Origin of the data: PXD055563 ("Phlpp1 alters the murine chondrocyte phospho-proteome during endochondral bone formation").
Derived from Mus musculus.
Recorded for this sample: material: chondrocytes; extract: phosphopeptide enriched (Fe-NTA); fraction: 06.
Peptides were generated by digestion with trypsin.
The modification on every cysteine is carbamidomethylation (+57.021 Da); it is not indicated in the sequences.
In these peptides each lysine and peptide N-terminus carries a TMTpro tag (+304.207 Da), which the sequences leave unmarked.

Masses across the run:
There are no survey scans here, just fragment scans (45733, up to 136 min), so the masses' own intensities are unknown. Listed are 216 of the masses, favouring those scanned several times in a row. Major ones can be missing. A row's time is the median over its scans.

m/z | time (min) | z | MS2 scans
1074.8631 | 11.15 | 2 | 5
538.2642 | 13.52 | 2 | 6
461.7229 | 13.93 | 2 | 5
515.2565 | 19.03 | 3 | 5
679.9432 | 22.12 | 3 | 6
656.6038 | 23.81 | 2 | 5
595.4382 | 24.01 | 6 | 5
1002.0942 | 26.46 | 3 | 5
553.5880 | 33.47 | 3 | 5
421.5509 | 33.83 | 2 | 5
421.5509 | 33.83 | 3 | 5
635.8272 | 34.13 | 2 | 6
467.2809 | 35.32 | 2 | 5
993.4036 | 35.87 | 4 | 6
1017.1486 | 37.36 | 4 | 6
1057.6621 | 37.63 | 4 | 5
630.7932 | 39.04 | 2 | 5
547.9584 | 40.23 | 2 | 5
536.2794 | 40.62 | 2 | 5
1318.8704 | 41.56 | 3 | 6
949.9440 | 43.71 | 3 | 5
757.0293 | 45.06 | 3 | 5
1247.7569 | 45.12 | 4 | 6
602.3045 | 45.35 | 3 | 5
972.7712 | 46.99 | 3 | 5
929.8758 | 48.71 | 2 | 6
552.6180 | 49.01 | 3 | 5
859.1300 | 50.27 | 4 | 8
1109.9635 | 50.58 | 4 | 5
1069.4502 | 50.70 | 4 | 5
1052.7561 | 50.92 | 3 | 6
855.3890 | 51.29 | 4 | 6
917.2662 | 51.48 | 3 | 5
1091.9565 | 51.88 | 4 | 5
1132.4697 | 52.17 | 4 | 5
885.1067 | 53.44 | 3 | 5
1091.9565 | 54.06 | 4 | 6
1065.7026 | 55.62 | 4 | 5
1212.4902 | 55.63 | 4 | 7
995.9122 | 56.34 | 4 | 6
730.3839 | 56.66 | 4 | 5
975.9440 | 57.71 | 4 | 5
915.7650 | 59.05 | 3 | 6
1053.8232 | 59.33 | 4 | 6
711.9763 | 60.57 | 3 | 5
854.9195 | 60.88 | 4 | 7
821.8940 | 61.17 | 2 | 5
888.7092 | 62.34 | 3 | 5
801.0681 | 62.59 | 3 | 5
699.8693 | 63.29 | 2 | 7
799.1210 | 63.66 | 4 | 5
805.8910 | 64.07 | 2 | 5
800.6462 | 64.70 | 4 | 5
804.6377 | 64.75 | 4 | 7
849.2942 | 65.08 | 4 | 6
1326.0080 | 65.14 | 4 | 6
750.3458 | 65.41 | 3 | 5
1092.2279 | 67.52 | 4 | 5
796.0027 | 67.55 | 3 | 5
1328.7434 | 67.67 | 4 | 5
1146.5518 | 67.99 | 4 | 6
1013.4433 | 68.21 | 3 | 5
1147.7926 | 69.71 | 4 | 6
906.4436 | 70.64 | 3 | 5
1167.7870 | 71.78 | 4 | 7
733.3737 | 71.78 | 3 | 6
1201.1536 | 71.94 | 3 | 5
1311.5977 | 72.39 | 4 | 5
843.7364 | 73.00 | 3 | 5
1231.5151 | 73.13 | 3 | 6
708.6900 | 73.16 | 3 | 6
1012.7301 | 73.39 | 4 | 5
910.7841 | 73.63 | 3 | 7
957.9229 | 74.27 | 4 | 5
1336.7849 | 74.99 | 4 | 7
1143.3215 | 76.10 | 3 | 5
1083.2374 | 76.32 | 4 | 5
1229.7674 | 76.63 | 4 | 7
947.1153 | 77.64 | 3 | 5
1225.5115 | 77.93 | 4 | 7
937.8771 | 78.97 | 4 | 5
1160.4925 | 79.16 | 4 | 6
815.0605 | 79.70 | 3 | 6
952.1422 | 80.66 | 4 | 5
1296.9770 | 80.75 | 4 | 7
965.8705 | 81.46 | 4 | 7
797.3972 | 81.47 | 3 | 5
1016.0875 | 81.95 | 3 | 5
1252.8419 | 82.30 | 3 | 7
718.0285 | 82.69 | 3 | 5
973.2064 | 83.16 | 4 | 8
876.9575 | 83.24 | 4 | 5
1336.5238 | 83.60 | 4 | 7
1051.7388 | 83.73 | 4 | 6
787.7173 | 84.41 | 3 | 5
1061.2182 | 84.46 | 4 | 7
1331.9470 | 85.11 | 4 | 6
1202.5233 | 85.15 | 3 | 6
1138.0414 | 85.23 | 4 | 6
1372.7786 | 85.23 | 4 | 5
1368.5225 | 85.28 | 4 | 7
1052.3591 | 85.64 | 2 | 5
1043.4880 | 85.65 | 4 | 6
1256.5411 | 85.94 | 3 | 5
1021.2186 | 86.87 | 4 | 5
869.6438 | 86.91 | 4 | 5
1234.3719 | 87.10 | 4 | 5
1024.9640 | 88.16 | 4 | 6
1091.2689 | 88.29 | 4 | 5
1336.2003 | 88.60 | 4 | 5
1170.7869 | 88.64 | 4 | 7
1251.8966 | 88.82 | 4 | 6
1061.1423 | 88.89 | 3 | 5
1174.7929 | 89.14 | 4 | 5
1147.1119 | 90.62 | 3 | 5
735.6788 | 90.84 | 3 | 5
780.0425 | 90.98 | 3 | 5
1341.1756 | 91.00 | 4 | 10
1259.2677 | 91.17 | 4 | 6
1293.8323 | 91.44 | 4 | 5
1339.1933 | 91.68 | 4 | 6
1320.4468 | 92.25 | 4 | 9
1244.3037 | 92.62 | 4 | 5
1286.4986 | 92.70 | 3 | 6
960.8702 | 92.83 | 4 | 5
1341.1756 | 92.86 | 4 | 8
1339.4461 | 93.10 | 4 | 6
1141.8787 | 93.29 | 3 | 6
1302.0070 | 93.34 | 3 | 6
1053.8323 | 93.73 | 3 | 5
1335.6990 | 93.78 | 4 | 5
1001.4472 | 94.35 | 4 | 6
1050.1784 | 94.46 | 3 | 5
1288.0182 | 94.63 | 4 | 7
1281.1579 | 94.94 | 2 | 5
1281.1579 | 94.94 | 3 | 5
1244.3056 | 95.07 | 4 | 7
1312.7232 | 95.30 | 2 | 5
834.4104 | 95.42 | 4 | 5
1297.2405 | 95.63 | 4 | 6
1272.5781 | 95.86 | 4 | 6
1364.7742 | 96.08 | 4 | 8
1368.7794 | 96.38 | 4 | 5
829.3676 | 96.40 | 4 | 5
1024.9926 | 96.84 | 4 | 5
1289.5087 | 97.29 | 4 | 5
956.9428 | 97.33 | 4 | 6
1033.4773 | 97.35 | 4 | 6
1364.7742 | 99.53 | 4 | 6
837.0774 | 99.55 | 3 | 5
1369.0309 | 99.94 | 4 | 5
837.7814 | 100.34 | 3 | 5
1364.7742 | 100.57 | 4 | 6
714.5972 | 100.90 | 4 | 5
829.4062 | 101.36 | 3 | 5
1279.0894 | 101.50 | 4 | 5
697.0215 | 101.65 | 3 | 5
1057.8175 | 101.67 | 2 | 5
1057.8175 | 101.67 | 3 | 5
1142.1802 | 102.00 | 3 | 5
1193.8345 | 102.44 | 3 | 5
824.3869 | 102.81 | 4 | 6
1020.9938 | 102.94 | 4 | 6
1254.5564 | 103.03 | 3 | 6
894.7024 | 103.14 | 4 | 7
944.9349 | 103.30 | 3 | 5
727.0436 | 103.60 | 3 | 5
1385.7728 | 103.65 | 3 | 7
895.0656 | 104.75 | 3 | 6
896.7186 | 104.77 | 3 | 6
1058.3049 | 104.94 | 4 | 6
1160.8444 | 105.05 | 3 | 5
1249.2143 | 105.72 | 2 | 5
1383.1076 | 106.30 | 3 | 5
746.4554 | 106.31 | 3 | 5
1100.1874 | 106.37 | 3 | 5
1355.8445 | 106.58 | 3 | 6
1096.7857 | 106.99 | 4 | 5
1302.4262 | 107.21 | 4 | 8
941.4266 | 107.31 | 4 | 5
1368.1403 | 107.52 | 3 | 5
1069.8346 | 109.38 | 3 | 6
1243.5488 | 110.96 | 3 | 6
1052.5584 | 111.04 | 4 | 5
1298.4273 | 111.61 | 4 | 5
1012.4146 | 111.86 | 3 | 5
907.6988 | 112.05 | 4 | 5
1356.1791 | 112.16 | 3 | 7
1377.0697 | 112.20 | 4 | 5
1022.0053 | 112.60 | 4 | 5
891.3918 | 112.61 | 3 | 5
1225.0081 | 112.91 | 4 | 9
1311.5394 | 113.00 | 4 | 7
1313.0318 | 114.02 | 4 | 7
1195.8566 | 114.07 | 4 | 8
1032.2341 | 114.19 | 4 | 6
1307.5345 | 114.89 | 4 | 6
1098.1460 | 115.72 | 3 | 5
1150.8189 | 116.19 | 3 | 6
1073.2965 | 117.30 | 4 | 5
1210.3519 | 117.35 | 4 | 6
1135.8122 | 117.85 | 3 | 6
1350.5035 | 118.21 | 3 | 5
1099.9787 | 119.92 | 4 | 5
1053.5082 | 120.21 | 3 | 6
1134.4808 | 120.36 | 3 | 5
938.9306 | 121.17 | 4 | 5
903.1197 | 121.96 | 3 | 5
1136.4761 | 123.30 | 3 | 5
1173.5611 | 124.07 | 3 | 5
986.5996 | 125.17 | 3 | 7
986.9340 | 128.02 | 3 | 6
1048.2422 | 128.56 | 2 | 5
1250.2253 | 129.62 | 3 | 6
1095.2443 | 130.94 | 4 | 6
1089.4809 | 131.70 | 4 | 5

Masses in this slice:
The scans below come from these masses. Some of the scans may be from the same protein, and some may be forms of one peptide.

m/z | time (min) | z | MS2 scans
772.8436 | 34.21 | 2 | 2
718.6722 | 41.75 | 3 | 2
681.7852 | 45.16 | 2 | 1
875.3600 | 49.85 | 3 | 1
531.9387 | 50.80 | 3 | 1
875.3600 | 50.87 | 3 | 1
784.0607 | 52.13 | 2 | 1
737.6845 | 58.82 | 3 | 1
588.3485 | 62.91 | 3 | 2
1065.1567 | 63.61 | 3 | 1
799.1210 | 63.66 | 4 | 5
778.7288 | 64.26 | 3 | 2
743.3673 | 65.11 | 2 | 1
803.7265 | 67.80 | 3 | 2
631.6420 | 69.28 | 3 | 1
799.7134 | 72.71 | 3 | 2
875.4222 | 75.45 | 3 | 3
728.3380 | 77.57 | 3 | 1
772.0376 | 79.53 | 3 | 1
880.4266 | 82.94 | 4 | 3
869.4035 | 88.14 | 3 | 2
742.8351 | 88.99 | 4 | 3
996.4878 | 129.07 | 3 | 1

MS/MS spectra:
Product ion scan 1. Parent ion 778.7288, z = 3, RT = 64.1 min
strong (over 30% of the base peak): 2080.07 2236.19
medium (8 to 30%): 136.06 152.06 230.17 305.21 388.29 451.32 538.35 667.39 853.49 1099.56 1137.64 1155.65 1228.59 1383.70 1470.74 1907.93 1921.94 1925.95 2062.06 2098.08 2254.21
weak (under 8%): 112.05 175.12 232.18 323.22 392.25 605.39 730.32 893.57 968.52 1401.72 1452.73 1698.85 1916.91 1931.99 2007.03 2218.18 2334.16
Match: SKS(ph)EDMDSVESK
Reliability: very likely
Runners-up: nothing close
Protein: Activating transcription factor 7-interacting protein 1 (Atf7ip, Q7TT18)
Annotation: 305.21 -> whole tag, 392.25 -> b1, 451.32 -> y1, 538.35 -> y2, 667.39 -> y3, 853.49 -> y5, 893.57 -> b3-H3PO4, 968.52 -> y6, 1099.56 -> y7, 1137.64 -> b5-H3PO4, 1383.70 -> b7-H3PO4, 1470.74 -> b8-H3PO4, 1698.85 -> b10-H3PO4, 2334.16 -> precursor

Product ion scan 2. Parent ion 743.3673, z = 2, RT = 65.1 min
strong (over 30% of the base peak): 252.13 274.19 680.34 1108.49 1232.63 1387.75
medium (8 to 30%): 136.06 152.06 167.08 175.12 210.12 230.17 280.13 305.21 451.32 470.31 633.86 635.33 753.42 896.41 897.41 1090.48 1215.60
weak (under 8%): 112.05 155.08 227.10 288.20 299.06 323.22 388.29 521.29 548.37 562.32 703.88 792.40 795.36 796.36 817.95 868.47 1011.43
Match: SENPGEIS(ph)LR
Reliability: very likely
Runners-up: nothing close
Protein: Sorting nexin-18 (Snx18, Q91ZR2)
Annotation: 175.12 -> y1, 288.20 -> y2, 305.21 -> whole tag, 470.31 -> y4-H3PO4, 521.29 -> b2, 635.33 -> b3, 753.42 -> y7-H3PO4

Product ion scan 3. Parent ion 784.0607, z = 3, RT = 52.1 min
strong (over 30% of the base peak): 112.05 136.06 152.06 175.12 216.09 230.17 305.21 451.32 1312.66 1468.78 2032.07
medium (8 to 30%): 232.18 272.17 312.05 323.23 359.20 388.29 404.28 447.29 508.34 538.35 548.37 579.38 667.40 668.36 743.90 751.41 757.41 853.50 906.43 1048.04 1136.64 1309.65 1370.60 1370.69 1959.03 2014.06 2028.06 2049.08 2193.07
Relative to scan 1, this peptide measures about 16.00 Da heavier. Recurring here: that scan's y1, y2, y3 and y5.
Match: SKS(ph)EDM(ox)DSVESK
Reliability: toss-up
Runners-up: S(ph)KSEDM(ox)DSVESK - long shot
Protein: Activating transcription factor 7-interacting protein 1 (Atf7ip, Q7TT18)
Annotation for the first candidate: 305.21 -> whole tag, 447.29 -> b3-H3PO4 2+, 451.32 -> y1, 538.35 -> y2, 667.40 -> y3, 751.41 -> precursor-H3PO4 3+, 853.50 -> y5

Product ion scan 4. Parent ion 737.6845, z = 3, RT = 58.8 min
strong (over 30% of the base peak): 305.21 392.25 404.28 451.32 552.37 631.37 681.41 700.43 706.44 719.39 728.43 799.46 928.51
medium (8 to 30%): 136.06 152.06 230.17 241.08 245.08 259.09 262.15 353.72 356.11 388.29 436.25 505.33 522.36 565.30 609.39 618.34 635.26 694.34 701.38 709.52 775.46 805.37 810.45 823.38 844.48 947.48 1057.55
Match: SPETPMCGSSS(ph)PSAK
Reliability: very likely
Runners-up: SPETPMCGS(ph)SSPSAK - long shot; SPETPMCGSS(ph)SPSAK - long shot
Protein: Cell division cycle-associated protein 2 (Cdca2, Q14B71)
Annotation for the first candidate: 305.21 -> whole tag, 353.72 -> y4 2+, 392.25 -> b1, 451.32 -> y1, 505.33 -> y2-NH3, 522.36 -> y2, 609.39 -> y3, 618.34 -> b3, 701.38 -> b4-H2O, 706.44 -> y4, 719.39 -> b4, 775.46 -> y5-H3PO4, 947.48 -> b6

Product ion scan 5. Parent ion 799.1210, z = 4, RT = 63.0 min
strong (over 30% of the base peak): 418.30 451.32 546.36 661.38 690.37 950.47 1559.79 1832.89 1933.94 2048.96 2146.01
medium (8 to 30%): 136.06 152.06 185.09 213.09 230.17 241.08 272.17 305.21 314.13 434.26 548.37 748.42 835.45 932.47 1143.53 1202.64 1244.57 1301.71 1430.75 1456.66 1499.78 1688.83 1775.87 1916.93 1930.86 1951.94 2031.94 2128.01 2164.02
Match: LQDSSDPDTGSEEEVSSRLS(ph)PPHSPR
Reliability: likely
Runners-up: LQDSSDPDTGSEEEVS(ph)SRLSPPHSPR - long shot; LQDSSDPDTGSEEEVSS(ph)RLSPPHSPR - long shot
Protein: Rho guanine nucleotide exchange factor 2 (Arhgef2, Q60875)
Annotation for the first candidate: 185.09 -> internal-SP, 213.09 -> internal-DP, 272.17 -> y2, 305.21 -> whole tag, 314.13 -> internal-PDT, 418.30 -> b1, 546.36 -> b2, 661.38 -> b3, 690.37 -> y6, 748.42 -> b4, 835.45 -> b5, 932.47 -> b6-H2O, 950.47 -> b6, 1202.64 -> y11-H3PO4, 1301.71 -> y12-H3PO4, 1430.75 -> y13-H3PO4, 1559.79 -> y14-H3PO4, 1688.83 -> y15-H3PO4, 1775.87 -> y16-H3PO4, 1832.89 -> y17-H3PO4, 1930.86 -> y17, 1933.94 -> y18-H3PO4, 2048.96 -> y19-H3PO4, 2146.01 -> y20-H3PO4

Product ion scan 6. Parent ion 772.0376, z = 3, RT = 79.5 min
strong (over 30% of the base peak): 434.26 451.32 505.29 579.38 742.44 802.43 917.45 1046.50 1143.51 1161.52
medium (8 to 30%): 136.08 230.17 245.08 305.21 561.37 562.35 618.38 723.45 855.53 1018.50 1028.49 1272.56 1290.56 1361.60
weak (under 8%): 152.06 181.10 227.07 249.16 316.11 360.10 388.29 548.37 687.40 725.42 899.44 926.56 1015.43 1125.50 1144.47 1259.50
Match: EAIS(ph)DDEDEALYQK
Reliability: near certain
Runners-up: nothing close
Protein: Transport and Golgi organization protein 6 homolog (Tango6, Q8C3S2)
Annotation: 136.08 -> immonium Y, 227.07 -> internal-DE-H2O, 245.08 -> internal-DE, 305.21 -> whole tag, 316.11 -> internal-DEA, 360.10 -> internal-DDE, 434.26 -> b1, 451.32 -> y1, 505.29 -> b2, 561.37 -> y2-H2O, 562.35 -> y2-NH3, 579.38 -> y2, 618.38 -> b3, 687.40 -> b4-H3PO4, 725.42 -> y3-NH3, 742.44 -> y3, 802.43 -> b5-H3PO4, 855.53 -> y4, 917.45 -> b6-H3PO4, 926.56 -> y5, 1015.43 -> b6, 1046.50 -> b7-H3PO4, 1144.47 -> b7, 1161.52 -> b8-H3PO4, 1259.50 -> b8, 1290.56 -> b9-H3PO4, 1361.60 -> b10-H3PO4

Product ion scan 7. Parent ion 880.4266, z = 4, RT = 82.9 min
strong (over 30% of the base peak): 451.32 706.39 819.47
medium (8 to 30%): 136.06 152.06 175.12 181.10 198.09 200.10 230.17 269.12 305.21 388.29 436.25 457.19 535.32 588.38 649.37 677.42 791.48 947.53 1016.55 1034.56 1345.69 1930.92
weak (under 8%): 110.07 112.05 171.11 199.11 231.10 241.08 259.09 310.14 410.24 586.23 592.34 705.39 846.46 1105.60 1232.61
Match: MVGGGLQSAQASVPTEEELS(ph)STEEEHK
Reliability: toss-up
Runners-up: MVGGGLQSAQASVPTEEELSS(ph)TEEEHK - toss-up; MVGGGLQSAQASVPTEEELSST(ph)EEEHK - long shot
Protein: Tyrosine-protein phosphatase non-receptor type 1 (Ptpn1, P35821)
Annotation for the first candidate: 110.07 -> immonium H, 171.11 -> internal-GL, 181.10 -> internal-PT-H2O, 199.11 -> internal-PT, 200.10 -> internal-AQ, 231.10 -> internal-TE, 241.08 -> internal-EE-H2O, 259.09 -> internal-EE, 305.21 -> whole tag, 436.25 -> b1, 451.32 -> y1, 457.19 -> internal-PTEE, 535.32 -> b2, 586.23 -> internal-PTEEE, 588.38 -> y2, 592.34 -> b3, 649.37 -> b4, 706.39 -> b5, 791.48 -> a6, 819.47 -> b6, 846.46 -> y4, 947.53 -> b7, 1016.55 -> b8-H2O, 1034.56 -> b8, 1105.60 -> b9, 1232.61 -> y8-H3PO4, 1345.69 -> y9-H3PO4, 1930.92 -> y14-H3PO4

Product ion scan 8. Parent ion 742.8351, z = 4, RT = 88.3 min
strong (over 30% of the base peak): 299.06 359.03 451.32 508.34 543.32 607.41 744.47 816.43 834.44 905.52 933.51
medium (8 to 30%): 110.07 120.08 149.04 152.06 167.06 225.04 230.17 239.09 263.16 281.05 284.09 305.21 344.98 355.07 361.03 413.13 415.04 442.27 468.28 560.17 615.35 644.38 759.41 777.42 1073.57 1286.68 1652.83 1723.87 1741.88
Match: HTFSGVAS(ph)VES(ph)S(ph)SGEAFHVGK
Reliability: long shot
Runners-up: HTFSGVAS(ph)VES(ph)SS(ph)GEAFHVGK - long shot; HTFSGVAS(ph)VESS(ph)S(ph)GEAFHVGK - long shot; HTFSGVASVES(ph)S(ph)S(ph)GEAFHVGK - long shot
Protein: Alpha-2-HS-glycoprotein (AHSG, P12763, Bos taurus), a common contaminant
Annotation for the first candidate: 110.07 -> immonium H, 120.08 -> immonium F, 263.16 -> b2-H2O 2+, 305.21 -> whole tag, 442.27 -> b1, 451.32 -> y1, 508.34 -> y2, 543.32 -> b2, 607.41 -> y3, 744.47 -> y4, 759.41 -> b4-H2O, 777.42 -> b4, 816.43 -> b5-H2O, 834.44 -> b5, 905.52 -> a6, 933.51 -> b6, 1073.57 -> b8-H3PO4

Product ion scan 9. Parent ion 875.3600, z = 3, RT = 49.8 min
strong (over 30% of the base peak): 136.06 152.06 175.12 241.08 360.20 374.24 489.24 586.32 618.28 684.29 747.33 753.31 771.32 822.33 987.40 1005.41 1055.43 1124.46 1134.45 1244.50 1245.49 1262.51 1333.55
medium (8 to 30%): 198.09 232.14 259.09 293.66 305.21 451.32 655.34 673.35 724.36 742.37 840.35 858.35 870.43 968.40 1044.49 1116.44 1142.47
Match: S(ph)PDSSQSSMAQEEEEEEQGR
Reliability: near certain
Runners-up: nothing close
Protein: DNA damage-inducible transcript 3 protein (Ddit3, P35639)
Annotation: 175.12 -> y1, 232.14 -> y2, 241.08 -> internal-EE-H2O, 259.09 -> internal-EE, 305.21 -> whole tag, 360.20 -> y3, 489.24 -> y4, 586.32 -> b3-H3PO4, 618.28 -> y5, 673.35 -> b4-H3PO4, 684.29 -> b3, 747.33 -> y6, 753.31 -> b4-H2O, 771.32 -> b4, 840.35 -> b5-H2O, 858.35 -> b5, 968.40 -> b6-H2O, 987.40 -> y8-H2O, 1005.41 -> y8, 1055.43 -> b7-H2O, 1116.44 -> y9-H2O, 1134.45 -> y9, 1142.47 -> b8-H2O, 1244.50 -> y10-H2O, 1245.49 -> y10-NH3, 1262.51 -> y10, 1333.55 -> y11

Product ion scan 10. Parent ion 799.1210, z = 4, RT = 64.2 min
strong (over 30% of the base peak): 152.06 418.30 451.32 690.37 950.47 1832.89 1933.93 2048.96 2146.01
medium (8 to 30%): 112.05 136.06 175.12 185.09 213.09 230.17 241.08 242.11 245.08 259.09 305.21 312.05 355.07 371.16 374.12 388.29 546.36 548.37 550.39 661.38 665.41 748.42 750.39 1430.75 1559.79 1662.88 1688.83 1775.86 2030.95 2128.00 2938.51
Match: LQDSSDPDTGSEEEVSSRLS(ph)PPHSPR
Reliability: likely
Runners-up: LQDSSDPDTGS(ph)EEEVSSRLSPPHSPR - long shot; LQDSSDPDTGSEEEVSS(ph)RLSPPHSPR - long shot; LQDSSDPDTGSEEEVS(ph)SRLSPPHSPR - long shot
Protein: Rho guanine nucleotide exchange factor 2 (Arhgef2, Q60875)
Annotation for the first candidate: 175.12 -> y1, 185.09 -> internal-SP, 213.09 -> internal-DP, 241.08 -> internal-EE-H2O, 259.09 -> internal-EE, 305.21 -> whole tag, 371.16 -> internal-PDTG, 418.30 -> b1, 546.36 -> b2, 661.38 -> b3, 690.37 -> y6, 748.42 -> b4, 950.47 -> b6, 1430.75 -> y13-H3PO4, 1559.79 -> y14-H3PO4, 1688.83 -> y15-H3PO4, 1775.86 -> y16-H3PO4, 1832.89 -> y17-H3PO4, 1933.93 -> y18-H3PO4, 2048.96 -> y19-H3PO4, 2146.01 -> y20-H3PO4

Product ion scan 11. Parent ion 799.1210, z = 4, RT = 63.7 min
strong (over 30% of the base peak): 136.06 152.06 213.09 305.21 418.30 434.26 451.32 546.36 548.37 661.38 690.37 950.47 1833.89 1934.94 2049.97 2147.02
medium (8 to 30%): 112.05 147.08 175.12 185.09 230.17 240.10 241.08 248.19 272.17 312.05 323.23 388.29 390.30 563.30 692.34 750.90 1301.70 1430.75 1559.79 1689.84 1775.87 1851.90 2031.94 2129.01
Match: LQDSSDPDTGSEEEVSSRLS(ph)PPHSPR
Reliability: toss-up
Runners-up: LQDSSDPDTGSEEEVS(ph)SRLSPPHSPR - long shot; LQDSSDPDTGSEEEVSS(ph)RLSPPHSPR - long shot
Protein: Rho guanine nucleotide exchange factor 2 (Arhgef2, Q60875), if the peptide is right
Annotation for the first candidate: 175.12 -> y1, 272.17 -> y2, 305.21 -> whole tag, 390.30 -> a1, 418.30 -> b1, 546.36 -> b2, 661.38 -> b3, 690.37 -> y6, 950.47 -> b6, 1301.70 -> y12-H3PO4, 1430.75 -> y13-H3PO4, 1559.79 -> y14-H3PO4, 1775.87 -> y16-H3PO4

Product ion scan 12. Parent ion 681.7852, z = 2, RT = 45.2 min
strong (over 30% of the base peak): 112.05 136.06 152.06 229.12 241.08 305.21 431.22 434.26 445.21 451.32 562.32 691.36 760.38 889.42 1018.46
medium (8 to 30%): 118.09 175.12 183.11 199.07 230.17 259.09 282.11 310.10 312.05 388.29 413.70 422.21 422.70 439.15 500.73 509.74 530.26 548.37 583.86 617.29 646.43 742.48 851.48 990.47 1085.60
Match: EQES(ph)EEEV
Reliability: near certain
Runners-up: nothing close
Protein: Transmembrane protein 45A (Tmem45a, Q60774)
Annotation: 118.09 -> y1, 229.12 -> y2-H2O, 305.21 -> whole tag, 434.26 -> b1, 562.32 -> b2, 691.36 -> b3, 760.38 -> b4-H3PO4, 889.42 -> b5-H3PO4, 1018.46 -> b6-H3PO4

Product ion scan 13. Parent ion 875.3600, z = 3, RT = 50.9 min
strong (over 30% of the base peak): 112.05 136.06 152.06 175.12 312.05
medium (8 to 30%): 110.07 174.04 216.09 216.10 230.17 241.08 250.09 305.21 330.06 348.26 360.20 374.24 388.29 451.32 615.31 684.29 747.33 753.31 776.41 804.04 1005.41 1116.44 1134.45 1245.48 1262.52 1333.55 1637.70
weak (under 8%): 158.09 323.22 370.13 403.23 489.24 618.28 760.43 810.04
Same precursor as scan 9. Recurring here: that scan's y3, y4, y5, y6, y8, y9, y10 and y11.
Match: S(ph)PDSSQSSMAQEEEEEEQGR
Reliability: near certain
Runners-up: nothing close
Protein: DNA damage-inducible transcript 3 protein (Ddit3, P35639)
Annotation: 158.09 -> y1-NH3, 175.12 -> y1, 305.21 -> whole tag, 360.20 -> y3, 489.24 -> y4, 618.28 -> y5, 684.29 -> b3, 747.33 -> y6, 753.31 -> b4-H2O, 1005.41 -> y8, 1116.44 -> y9-H2O, 1134.45 -> y9, 1245.48 -> y10-NH3, 1262.52 -> y10, 1333.55 -> y11

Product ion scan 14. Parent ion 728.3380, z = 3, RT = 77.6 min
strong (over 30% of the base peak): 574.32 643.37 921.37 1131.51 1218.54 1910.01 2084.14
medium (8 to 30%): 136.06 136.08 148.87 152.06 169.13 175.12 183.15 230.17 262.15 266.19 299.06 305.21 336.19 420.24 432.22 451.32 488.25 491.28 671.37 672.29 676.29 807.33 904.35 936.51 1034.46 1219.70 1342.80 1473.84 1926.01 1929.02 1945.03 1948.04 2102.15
Match: DAT(ph)PPVSPINMEDQER
Reliability: near certain
Runners-up: nothing close
Protein: Transcription factor JunB (Junb, P09450)
Annotation: 175.12 -> y1, 305.21 -> whole tag, 420.24 -> b1, 432.22 -> y3, 491.28 -> b2, 574.32 -> b3-H3PO4, 671.37 -> b4-H3PO4, 672.29 -> b3, 676.29 -> y5, 807.33 -> y6, 904.35 -> y7-NH3, 921.37 -> y7, 1034.46 -> y8, 1131.51 -> y9, 1218.54 -> y10

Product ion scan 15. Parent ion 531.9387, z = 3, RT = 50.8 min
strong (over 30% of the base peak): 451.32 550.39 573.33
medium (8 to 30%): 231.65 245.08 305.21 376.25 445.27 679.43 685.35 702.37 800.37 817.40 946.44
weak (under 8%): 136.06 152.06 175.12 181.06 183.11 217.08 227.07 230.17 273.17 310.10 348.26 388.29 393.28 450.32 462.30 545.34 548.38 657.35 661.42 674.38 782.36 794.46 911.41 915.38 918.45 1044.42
Match: AS(ph)QEDEVK
Reliability: near certain
Runners-up: nothing close
Protein: E3 ubiquitin-protein ligase BRE1A (Rnf20, Q5DTM8)
Annotation: 217.08 -> internal-ED-CO, 227.07 -> internal-ED-H2O, 245.08 -> internal-ED, 305.21 -> whole tag, 348.26 -> a1, 376.25 -> b1, 445.27 -> b2-H3PO4, 451.32 -> y1, 550.39 -> y2, 573.33 -> b3-H3PO4, 661.42 -> y3-H2O, 679.43 -> y3, 702.37 -> b4-H3PO4, 794.46 -> y4, 817.40 -> b5-H3PO4, 915.38 -> b5, 946.44 -> b6-H3PO4, 1044.42 -> b6

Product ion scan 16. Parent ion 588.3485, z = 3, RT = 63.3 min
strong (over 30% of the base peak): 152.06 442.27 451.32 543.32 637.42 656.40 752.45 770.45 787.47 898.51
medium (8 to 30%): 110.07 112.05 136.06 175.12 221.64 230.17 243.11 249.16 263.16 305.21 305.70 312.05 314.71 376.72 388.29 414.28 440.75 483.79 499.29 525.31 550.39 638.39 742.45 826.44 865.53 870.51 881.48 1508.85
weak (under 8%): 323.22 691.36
Match: HTLNQIDSVK
Reliability: near certain
Runners-up: nothing close
Protein: Alpha-2-HS-glycoprotein (AHSG, P12763, Bos taurus), a common contaminant
Annotation: 110.07 -> immonium H, 221.64 -> b1 2+, 243.11 -> internal-NQ, 263.16 -> b2-H2O 2+, 305.21 -> whole tag, 414.28 -> a1, 440.75 -> b5-H2O 2+, 442.27 -> b1, 451.32 -> y1, 525.31 -> b2-H2O, 543.32 -> b2, 550.39 -> y2, 637.42 -> y3, 638.39 -> b3-H2O, 656.40 -> b3, 742.45 -> a4, 752.45 -> y4, 770.45 -> b4, 865.53 -> y5, 870.51 -> a5, 881.48 -> b5-NH3, 898.51 -> b5

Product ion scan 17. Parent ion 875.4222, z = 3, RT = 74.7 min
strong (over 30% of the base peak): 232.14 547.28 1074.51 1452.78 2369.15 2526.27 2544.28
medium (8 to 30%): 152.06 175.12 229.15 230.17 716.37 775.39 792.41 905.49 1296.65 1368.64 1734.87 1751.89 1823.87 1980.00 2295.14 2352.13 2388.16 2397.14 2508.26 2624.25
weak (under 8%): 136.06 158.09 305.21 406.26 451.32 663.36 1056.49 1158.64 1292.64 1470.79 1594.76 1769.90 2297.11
Match: TEQELPRPQS(ph)PSDLDSLDGR
Reliability: near certain
Runners-up: nothing close
Protein: Atrophin-1 (Atn1, O35126)
Annotation: 158.09 -> y1-NH3, 175.12 -> y1, 232.14 -> y2, 305.21 -> whole tag, 406.26 -> b1, 547.28 -> y5, 663.36 -> b3, 775.39 -> y7, 792.41 -> b4, 905.49 -> b5, 1056.49 -> y10-H2O, 1074.51 -> y10, 1158.64 -> b7, 1368.64 -> y13-H3PO4, 1452.78 -> b10-H3PO4, 1734.87 -> y16-H3PO4, 1751.89 -> b13-H3PO4, 1980.00 -> b15-H3PO4, 2295.14 -> b18-H3PO4, 2624.25 -> precursor

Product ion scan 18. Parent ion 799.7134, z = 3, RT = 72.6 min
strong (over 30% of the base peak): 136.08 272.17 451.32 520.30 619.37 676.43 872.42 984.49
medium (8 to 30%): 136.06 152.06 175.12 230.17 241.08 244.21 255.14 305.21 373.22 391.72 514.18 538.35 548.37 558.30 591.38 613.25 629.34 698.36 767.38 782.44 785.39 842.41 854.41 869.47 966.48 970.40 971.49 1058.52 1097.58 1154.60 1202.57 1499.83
Match: TNVYSDLGSSVSSS(ph)AGQTPR
Reliability: very likely
Runners-up: TNVYSDLGSSVSS(ph)SAGQTPR - long shot
Protein: Rab11 family-interacting protein 4 (Rab11fip4, Q8BQP8)
Annotation for the first candidate: 136.08 -> immonium Y, 175.12 -> y1, 255.14 -> y2-NH3, 272.17 -> y2, 305.21 -> whole tag, 373.22 -> y3, 520.30 -> b2, 558.30 -> y5, 591.38 -> a3, 619.37 -> b3, 629.34 -> y6, 698.36 -> y7-H3PO4, 782.44 -> b4, 785.39 -> y8-H3PO4, 869.47 -> b5, 872.42 -> y9-H3PO4, 966.48 -> b6-H2O, 970.40 -> y9, 971.49 -> y10-H3PO4, 984.49 -> b6, 1058.52 -> y11-H3PO4, 1097.58 -> b7, 1154.60 -> b8, 1202.57 -> y13-H3PO4

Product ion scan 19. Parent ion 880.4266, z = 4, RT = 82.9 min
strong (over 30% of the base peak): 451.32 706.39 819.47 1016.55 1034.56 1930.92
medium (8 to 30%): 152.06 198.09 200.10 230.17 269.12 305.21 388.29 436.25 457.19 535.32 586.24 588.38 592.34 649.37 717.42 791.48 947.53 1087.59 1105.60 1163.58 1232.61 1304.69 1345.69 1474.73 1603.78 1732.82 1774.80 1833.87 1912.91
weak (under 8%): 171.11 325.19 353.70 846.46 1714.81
Match: MVGGGLQSAQASVPTEEELS(ph)STEEEHK
Reliability: very likely
Runners-up: nothing close
Protein: Tyrosine-protein phosphatase non-receptor type 1 (Ptpn1, P35821)
Annotation: 171.11 -> internal-GL, 200.10 -> internal-AQ, 305.21 -> whole tag, 436.25 -> b1, 451.32 -> y1, 457.19 -> internal-PTEE, 535.32 -> b2, 586.24 -> internal-PTEEE, 588.38 -> y2, 592.34 -> b3, 649.37 -> b4, 706.39 -> b5, 717.42 -> y3, 791.48 -> a6, 819.47 -> b6, 846.46 -> y4, 947.53 -> b7, 1016.55 -> b8-H2O, 1034.56 -> b8, 1087.59 -> b9-H2O, 1105.60 -> b9, 1163.58 -> y7, 1232.61 -> y8-H3PO4, 1304.69 -> b11, 1345.69 -> y9-H3PO4, 1474.73 -> y10-H3PO4, 1603.78 -> y11-H3PO4, 1732.82 -> y12-H3PO4, 1833.87 -> y13-H3PO4, 1930.92 -> y14-H3PO4

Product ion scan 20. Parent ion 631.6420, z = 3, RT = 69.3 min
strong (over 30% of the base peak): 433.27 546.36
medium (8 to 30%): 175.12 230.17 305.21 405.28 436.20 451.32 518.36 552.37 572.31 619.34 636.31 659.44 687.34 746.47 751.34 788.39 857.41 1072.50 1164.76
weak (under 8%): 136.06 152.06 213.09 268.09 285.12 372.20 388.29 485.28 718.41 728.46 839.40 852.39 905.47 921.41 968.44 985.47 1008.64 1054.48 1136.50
Match: QILSQS(ph)TDSLNM(ox)R
Reliability: very likely
Runners-up: nothing close
Protein: Rho guanine nucleotide exchange factor 2 (Arhgef2, Q60875)
Annotation: 175.12 -> y1, 305.21 -> whole tag, 372.20 -> y3-CH4SO, 405.28 -> a1, 433.27 -> b1, 436.20 -> y3, 485.28 -> y4-CH4SO, 518.36 -> a2, 546.36 -> b2, 572.31 -> y5-CH4SO, 636.31 -> y5, 659.44 -> b3, 687.34 -> y6-CH4SO, 728.46 -> b4-H2O, 746.47 -> b4, 751.34 -> y6, 788.39 -> y7-CH4SO, 852.39 -> y7, 921.41 -> y8-H3PO4, 1136.50 -> y10-H3PO4

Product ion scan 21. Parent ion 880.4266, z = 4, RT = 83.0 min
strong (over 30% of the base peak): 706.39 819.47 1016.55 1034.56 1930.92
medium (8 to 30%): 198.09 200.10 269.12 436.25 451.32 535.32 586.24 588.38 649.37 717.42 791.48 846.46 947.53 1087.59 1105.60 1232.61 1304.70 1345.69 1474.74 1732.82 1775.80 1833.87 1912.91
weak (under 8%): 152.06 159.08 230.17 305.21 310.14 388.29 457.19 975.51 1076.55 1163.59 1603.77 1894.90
Same precursor as scan 19 and at about the same time. The peaks in common include that scan's b8, b9, b11, y1, y2, y3, y4 and y7.
Match: MVGGGLQSAQASVPTEEELS(ph)STEEEHK
Reliability: very likely
Runners-up: MVGGGLQSAQASVPTEEELSS(ph)TEEEHK - long shot
Protein: Tyrosine-protein phosphatase non-receptor type 1 (Ptpn1, P35821)
Annotation for the first candidate: 159.08 -> internal-SA, 200.10 -> internal-AQ, 305.21 -> whole tag, 436.25 -> b1, 451.32 -> y1, 457.19 -> internal-PTEE, 535.32 -> b2, 586.24 -> internal-PTEEE, 588.38 -> y2, 649.37 -> b4, 706.39 -> b5, 717.42 -> y3, 791.48 -> a6, 819.47 -> b6, 846.46 -> y4, 947.53 -> b7, 975.51 -> y5, 1016.55 -> b8-H2O, 1034.56 -> b8, 1076.55 -> y6, 1087.59 -> b9-H2O, 1105.60 -> b9, 1163.59 -> y7, 1232.61 -> y8-H3PO4, 1304.70 -> b11, 1345.69 -> y9-H3PO4, 1474.74 -> y10-H3PO4, 1603.77 -> y11-H3PO4, 1732.82 -> y12-H3PO4, 1833.87 -> y13-H3PO4, 1930.92 -> y14-H3PO4

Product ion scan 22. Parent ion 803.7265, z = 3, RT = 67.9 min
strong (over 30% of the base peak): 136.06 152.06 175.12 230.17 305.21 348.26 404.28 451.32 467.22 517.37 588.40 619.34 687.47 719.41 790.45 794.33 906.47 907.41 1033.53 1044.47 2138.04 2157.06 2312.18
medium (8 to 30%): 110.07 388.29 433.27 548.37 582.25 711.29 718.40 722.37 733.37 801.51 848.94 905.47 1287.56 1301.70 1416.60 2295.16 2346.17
Match: VLAVNQENEHLM(ox)EDYER
Reliability: near certain
Runners-up: nothing close
Protein: Alpha-actinin-4 (Actn4, P57780)
Annotation: 110.07 -> immonium H, 175.12 -> y1, 305.21 -> whole tag, 404.28 -> b1, 467.22 -> y3, 517.37 -> b2, 582.25 -> y4, 588.40 -> b3, 687.47 -> b4, 711.29 -> y5, 794.33 -> y6-CH4SO, 801.51 -> b5, 907.41 -> y7-CH4SO, 1044.47 -> y8-CH4SO, 1287.56 -> y10-CH4SO, 1301.70 -> b9, 1416.60 -> y11-CH4SO

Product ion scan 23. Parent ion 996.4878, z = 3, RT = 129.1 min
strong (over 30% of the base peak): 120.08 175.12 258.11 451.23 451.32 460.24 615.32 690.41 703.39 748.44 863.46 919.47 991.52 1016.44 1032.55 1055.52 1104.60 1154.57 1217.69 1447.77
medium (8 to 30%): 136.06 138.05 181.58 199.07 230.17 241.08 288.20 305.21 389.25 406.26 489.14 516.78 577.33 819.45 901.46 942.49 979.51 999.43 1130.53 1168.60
Match: TVS(ph)ESELSTSATELLQDYM(ox)LTLR
Reliability: likely
Runners-up: TVSES(ph)ELSTSATELLQDYM(ox)LTLR - long shot
Protein: Cerebral cavernous malformations protein 2 homolog (Ccm2, Q8K2Y9)
Annotation for the first candidate: 175.12 -> y1, 288.20 -> y2, 305.21 -> whole tag, 389.25 -> y3, 406.26 -> b1, 703.39 -> b4-H3PO4, 748.44 -> y6-CH4SO, 863.46 -> y7-CH4SO, 919.47 -> b6-H3PO4, 991.52 -> y8-CH4SO, 999.43 -> b6-H2O, 1032.55 -> b7-H3PO4, 1055.52 -> y8, 1104.60 -> y9-CH4SO, 1130.53 -> b7, 1168.60 -> y9, 1217.69 -> y10-CH4SO, 1447.77 -> y12-CH4SO

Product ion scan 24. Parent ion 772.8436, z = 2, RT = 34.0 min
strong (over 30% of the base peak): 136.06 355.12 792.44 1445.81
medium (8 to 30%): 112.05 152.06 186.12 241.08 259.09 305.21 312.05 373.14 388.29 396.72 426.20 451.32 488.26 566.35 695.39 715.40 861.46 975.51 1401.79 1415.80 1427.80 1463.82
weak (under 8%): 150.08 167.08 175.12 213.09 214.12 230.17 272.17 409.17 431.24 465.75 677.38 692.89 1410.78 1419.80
Match: unidentified

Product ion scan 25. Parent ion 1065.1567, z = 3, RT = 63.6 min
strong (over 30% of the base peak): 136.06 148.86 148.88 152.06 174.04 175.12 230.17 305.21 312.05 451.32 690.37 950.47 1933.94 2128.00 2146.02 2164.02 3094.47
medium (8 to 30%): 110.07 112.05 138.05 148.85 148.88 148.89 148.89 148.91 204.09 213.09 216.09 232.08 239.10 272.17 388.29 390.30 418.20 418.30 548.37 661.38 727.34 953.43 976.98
Match: LQDSSDPDTGSEEEVSSRLS(ph)PPHSPR
Reliability: toss-up
Runners-up: LQDSSDPDTGSEEEVSS(ph)RLSPPHSPR - long shot; LQDSSDPDTGS(ph)EEEVSSRLSPPHSPR - long shot; LQDSSDPDTGSEEEVS(ph)SRLSPPHSPR - long shot
Protein: Rho guanine nucleotide exchange factor 2 (Arhgef2, Q60875)
Annotation for the first candidate: 110.07 -> immonium H, 175.12 -> y1, 272.17 -> y2, 305.21 -> whole tag, 390.30 -> a1, 418.30 -> b1, 661.38 -> b3, 690.37 -> y6, 950.47 -> b6, 953.43 -> y8-NH3, 1933.94 -> y18-H3PO4, 2146.02 -> y20-H3PO4

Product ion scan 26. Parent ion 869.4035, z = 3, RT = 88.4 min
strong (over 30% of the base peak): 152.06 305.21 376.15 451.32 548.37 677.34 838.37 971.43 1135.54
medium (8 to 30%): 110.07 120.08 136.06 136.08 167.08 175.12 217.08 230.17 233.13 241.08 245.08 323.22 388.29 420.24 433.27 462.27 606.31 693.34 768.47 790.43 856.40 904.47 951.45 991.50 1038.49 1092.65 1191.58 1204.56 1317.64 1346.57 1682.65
Match: QEDLNSEALS(ph)PSITCDLSSR
Reliability: near certain
Runners-up: nothing close
Protein: Activating transcription factor 7-interacting protein 1 (Atf7ip, Q7TT18)
Annotation: 175.12 -> y1, 305.21 -> whole tag, 433.27 -> b1, 462.27 -> y4, 677.34 -> b3, 790.43 -> b4, 838.37 -> y7, 904.47 -> b5, 951.45 -> y8, 991.50 -> b6, 1038.49 -> y9, 1135.54 -> y10, 1191.58 -> b8, 1204.56 -> y11-H3PO4, 1317.64 -> y12-H3PO4

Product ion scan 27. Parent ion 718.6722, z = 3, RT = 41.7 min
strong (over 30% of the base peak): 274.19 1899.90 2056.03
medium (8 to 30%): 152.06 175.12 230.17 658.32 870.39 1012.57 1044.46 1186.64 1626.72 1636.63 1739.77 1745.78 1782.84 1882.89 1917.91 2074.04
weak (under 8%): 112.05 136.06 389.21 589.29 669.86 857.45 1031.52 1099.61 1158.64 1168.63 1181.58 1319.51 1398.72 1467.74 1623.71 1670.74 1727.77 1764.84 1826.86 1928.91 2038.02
Match: KCDSSPDS(ph)AEDVR
Reliability: near certain
Runners-up: nothing close
Protein: Alpha-2-HS-glycoprotein (AHSG, P12763, Bos taurus), a common contaminant
Annotation: 175.12 -> y1, 274.19 -> y2, 389.21 -> y3, 589.29 -> y5, 658.32 -> y6-H3PO4, 870.39 -> y8-H3PO4, 1012.57 -> b3, 1044.46 -> y10-H3PO4, 1099.61 -> b4, 1158.64 -> a5, 1168.63 -> b5-H2O, 1186.64 -> b5, 1319.51 -> y12-H3PO4, 1398.72 -> b7, 1467.74 -> b8-H3PO4, 1782.84 -> b11-H3PO4

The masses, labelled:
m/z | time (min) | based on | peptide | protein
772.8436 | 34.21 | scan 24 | no label | -
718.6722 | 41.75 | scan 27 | KCDSSPDS(ph)AEDVR | AHSG of Bos taurus, a contaminant
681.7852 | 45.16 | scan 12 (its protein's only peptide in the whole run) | EQES(ph)EEEV | Tmem45a (rests on one peptide)
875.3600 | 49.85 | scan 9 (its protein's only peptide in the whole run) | S(ph)PDSSQSSMAQEEEEEEQGR | Ddit3 (rests on one peptide)
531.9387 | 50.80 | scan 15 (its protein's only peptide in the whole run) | AS(ph)QEDEVK | Rnf20 (rests on one peptide)
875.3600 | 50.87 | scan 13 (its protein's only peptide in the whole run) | S(ph)PDSSQSSMAQEEEEEEQGR | Ddit3 (rests on one peptide)
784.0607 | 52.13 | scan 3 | SKS(ph)EDM(ox)DSVESK (site uncertain) | Atf7ip
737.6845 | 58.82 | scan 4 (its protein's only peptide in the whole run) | SPETPMCGSSS(ph)PSAK (site uncertain) | Cdca2 (rests on one peptide)
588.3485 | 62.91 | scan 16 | HTLNQIDSVK | AHSG of Bos taurus, a contaminant
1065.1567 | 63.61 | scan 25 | LQDSSDPDTGSEEEVSSRLS(ph)PPHSPR (site uncertain) | Arhgef2
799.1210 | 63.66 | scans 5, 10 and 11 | LQDSSDPDTGSEEEVSSRLS(ph)PPHSPR (site uncertain) | Arhgef2
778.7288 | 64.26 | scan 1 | SKS(ph)EDMDSVESK | Atf7ip
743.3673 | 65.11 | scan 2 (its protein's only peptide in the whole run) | SENPGEIS(ph)LR | Snx18 (rests on one peptide)
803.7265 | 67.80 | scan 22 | VLAVNQENEHLM(ox)EDYER | Actn4
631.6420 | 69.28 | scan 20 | QILSQS(ph)TDSLNM(ox)R | Arhgef2
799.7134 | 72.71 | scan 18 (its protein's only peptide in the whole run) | TNVYSDLGSSVSSS(ph)AGQTPR (site uncertain) | Rab11fip4 (rests on one peptide)
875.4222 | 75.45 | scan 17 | TEQELPRPQS(ph)PSDLDSLDGR | Atn1
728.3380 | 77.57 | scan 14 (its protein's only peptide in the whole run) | DAT(ph)PPVSPINMEDQER | Junb (rests on one peptide)
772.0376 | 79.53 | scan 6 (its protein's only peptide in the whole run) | EAIS(ph)DDEDEALYQK | Tango6 (rests on one peptide)
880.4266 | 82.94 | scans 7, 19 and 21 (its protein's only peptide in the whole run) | MVGGGLQSAQASVPTEEELS(ph)STEEEHK | Ptpn1 (rests on one peptide)
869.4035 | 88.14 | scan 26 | QEDLNSEALS(ph)PSITCDLSSR | Atf7ip
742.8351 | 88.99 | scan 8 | HTFSGVAS(ph)VES(ph)S(ph)SGEAFHVGK (site uncertain) | AHSG of Bos taurus, a contaminant
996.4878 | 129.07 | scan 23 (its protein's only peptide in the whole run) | TVS(ph)ESELSTSATELLQDYM(ox)LTLR (site uncertain) | Ccm2 (rests on one peptide)

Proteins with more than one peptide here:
- Scans 1, 3 and 26: 2 peptides of Activating transcription factor 7-interacting protein 1 (Atf7ip, Q7TT18). These scans cover residues 103-122 and 591-602 of its 1306 residues.
- Scans 5, 10, 20 and 25: 2 peptides of Rho guanine nucleotide exchange factor 2 (Arhgef2, Q60875). These scans cover residues 169-181 and 936-961 of its 985 residues. Scan 11 may belong here too.
- Scans 8, 16 and 27: 3 peptides of Alpha-2-HS-glycoprotein (AHSG, P12763, Bos taurus), a common contaminant. These scans cover residues 58-67, 131-143 and 313-333 of its 359 residues.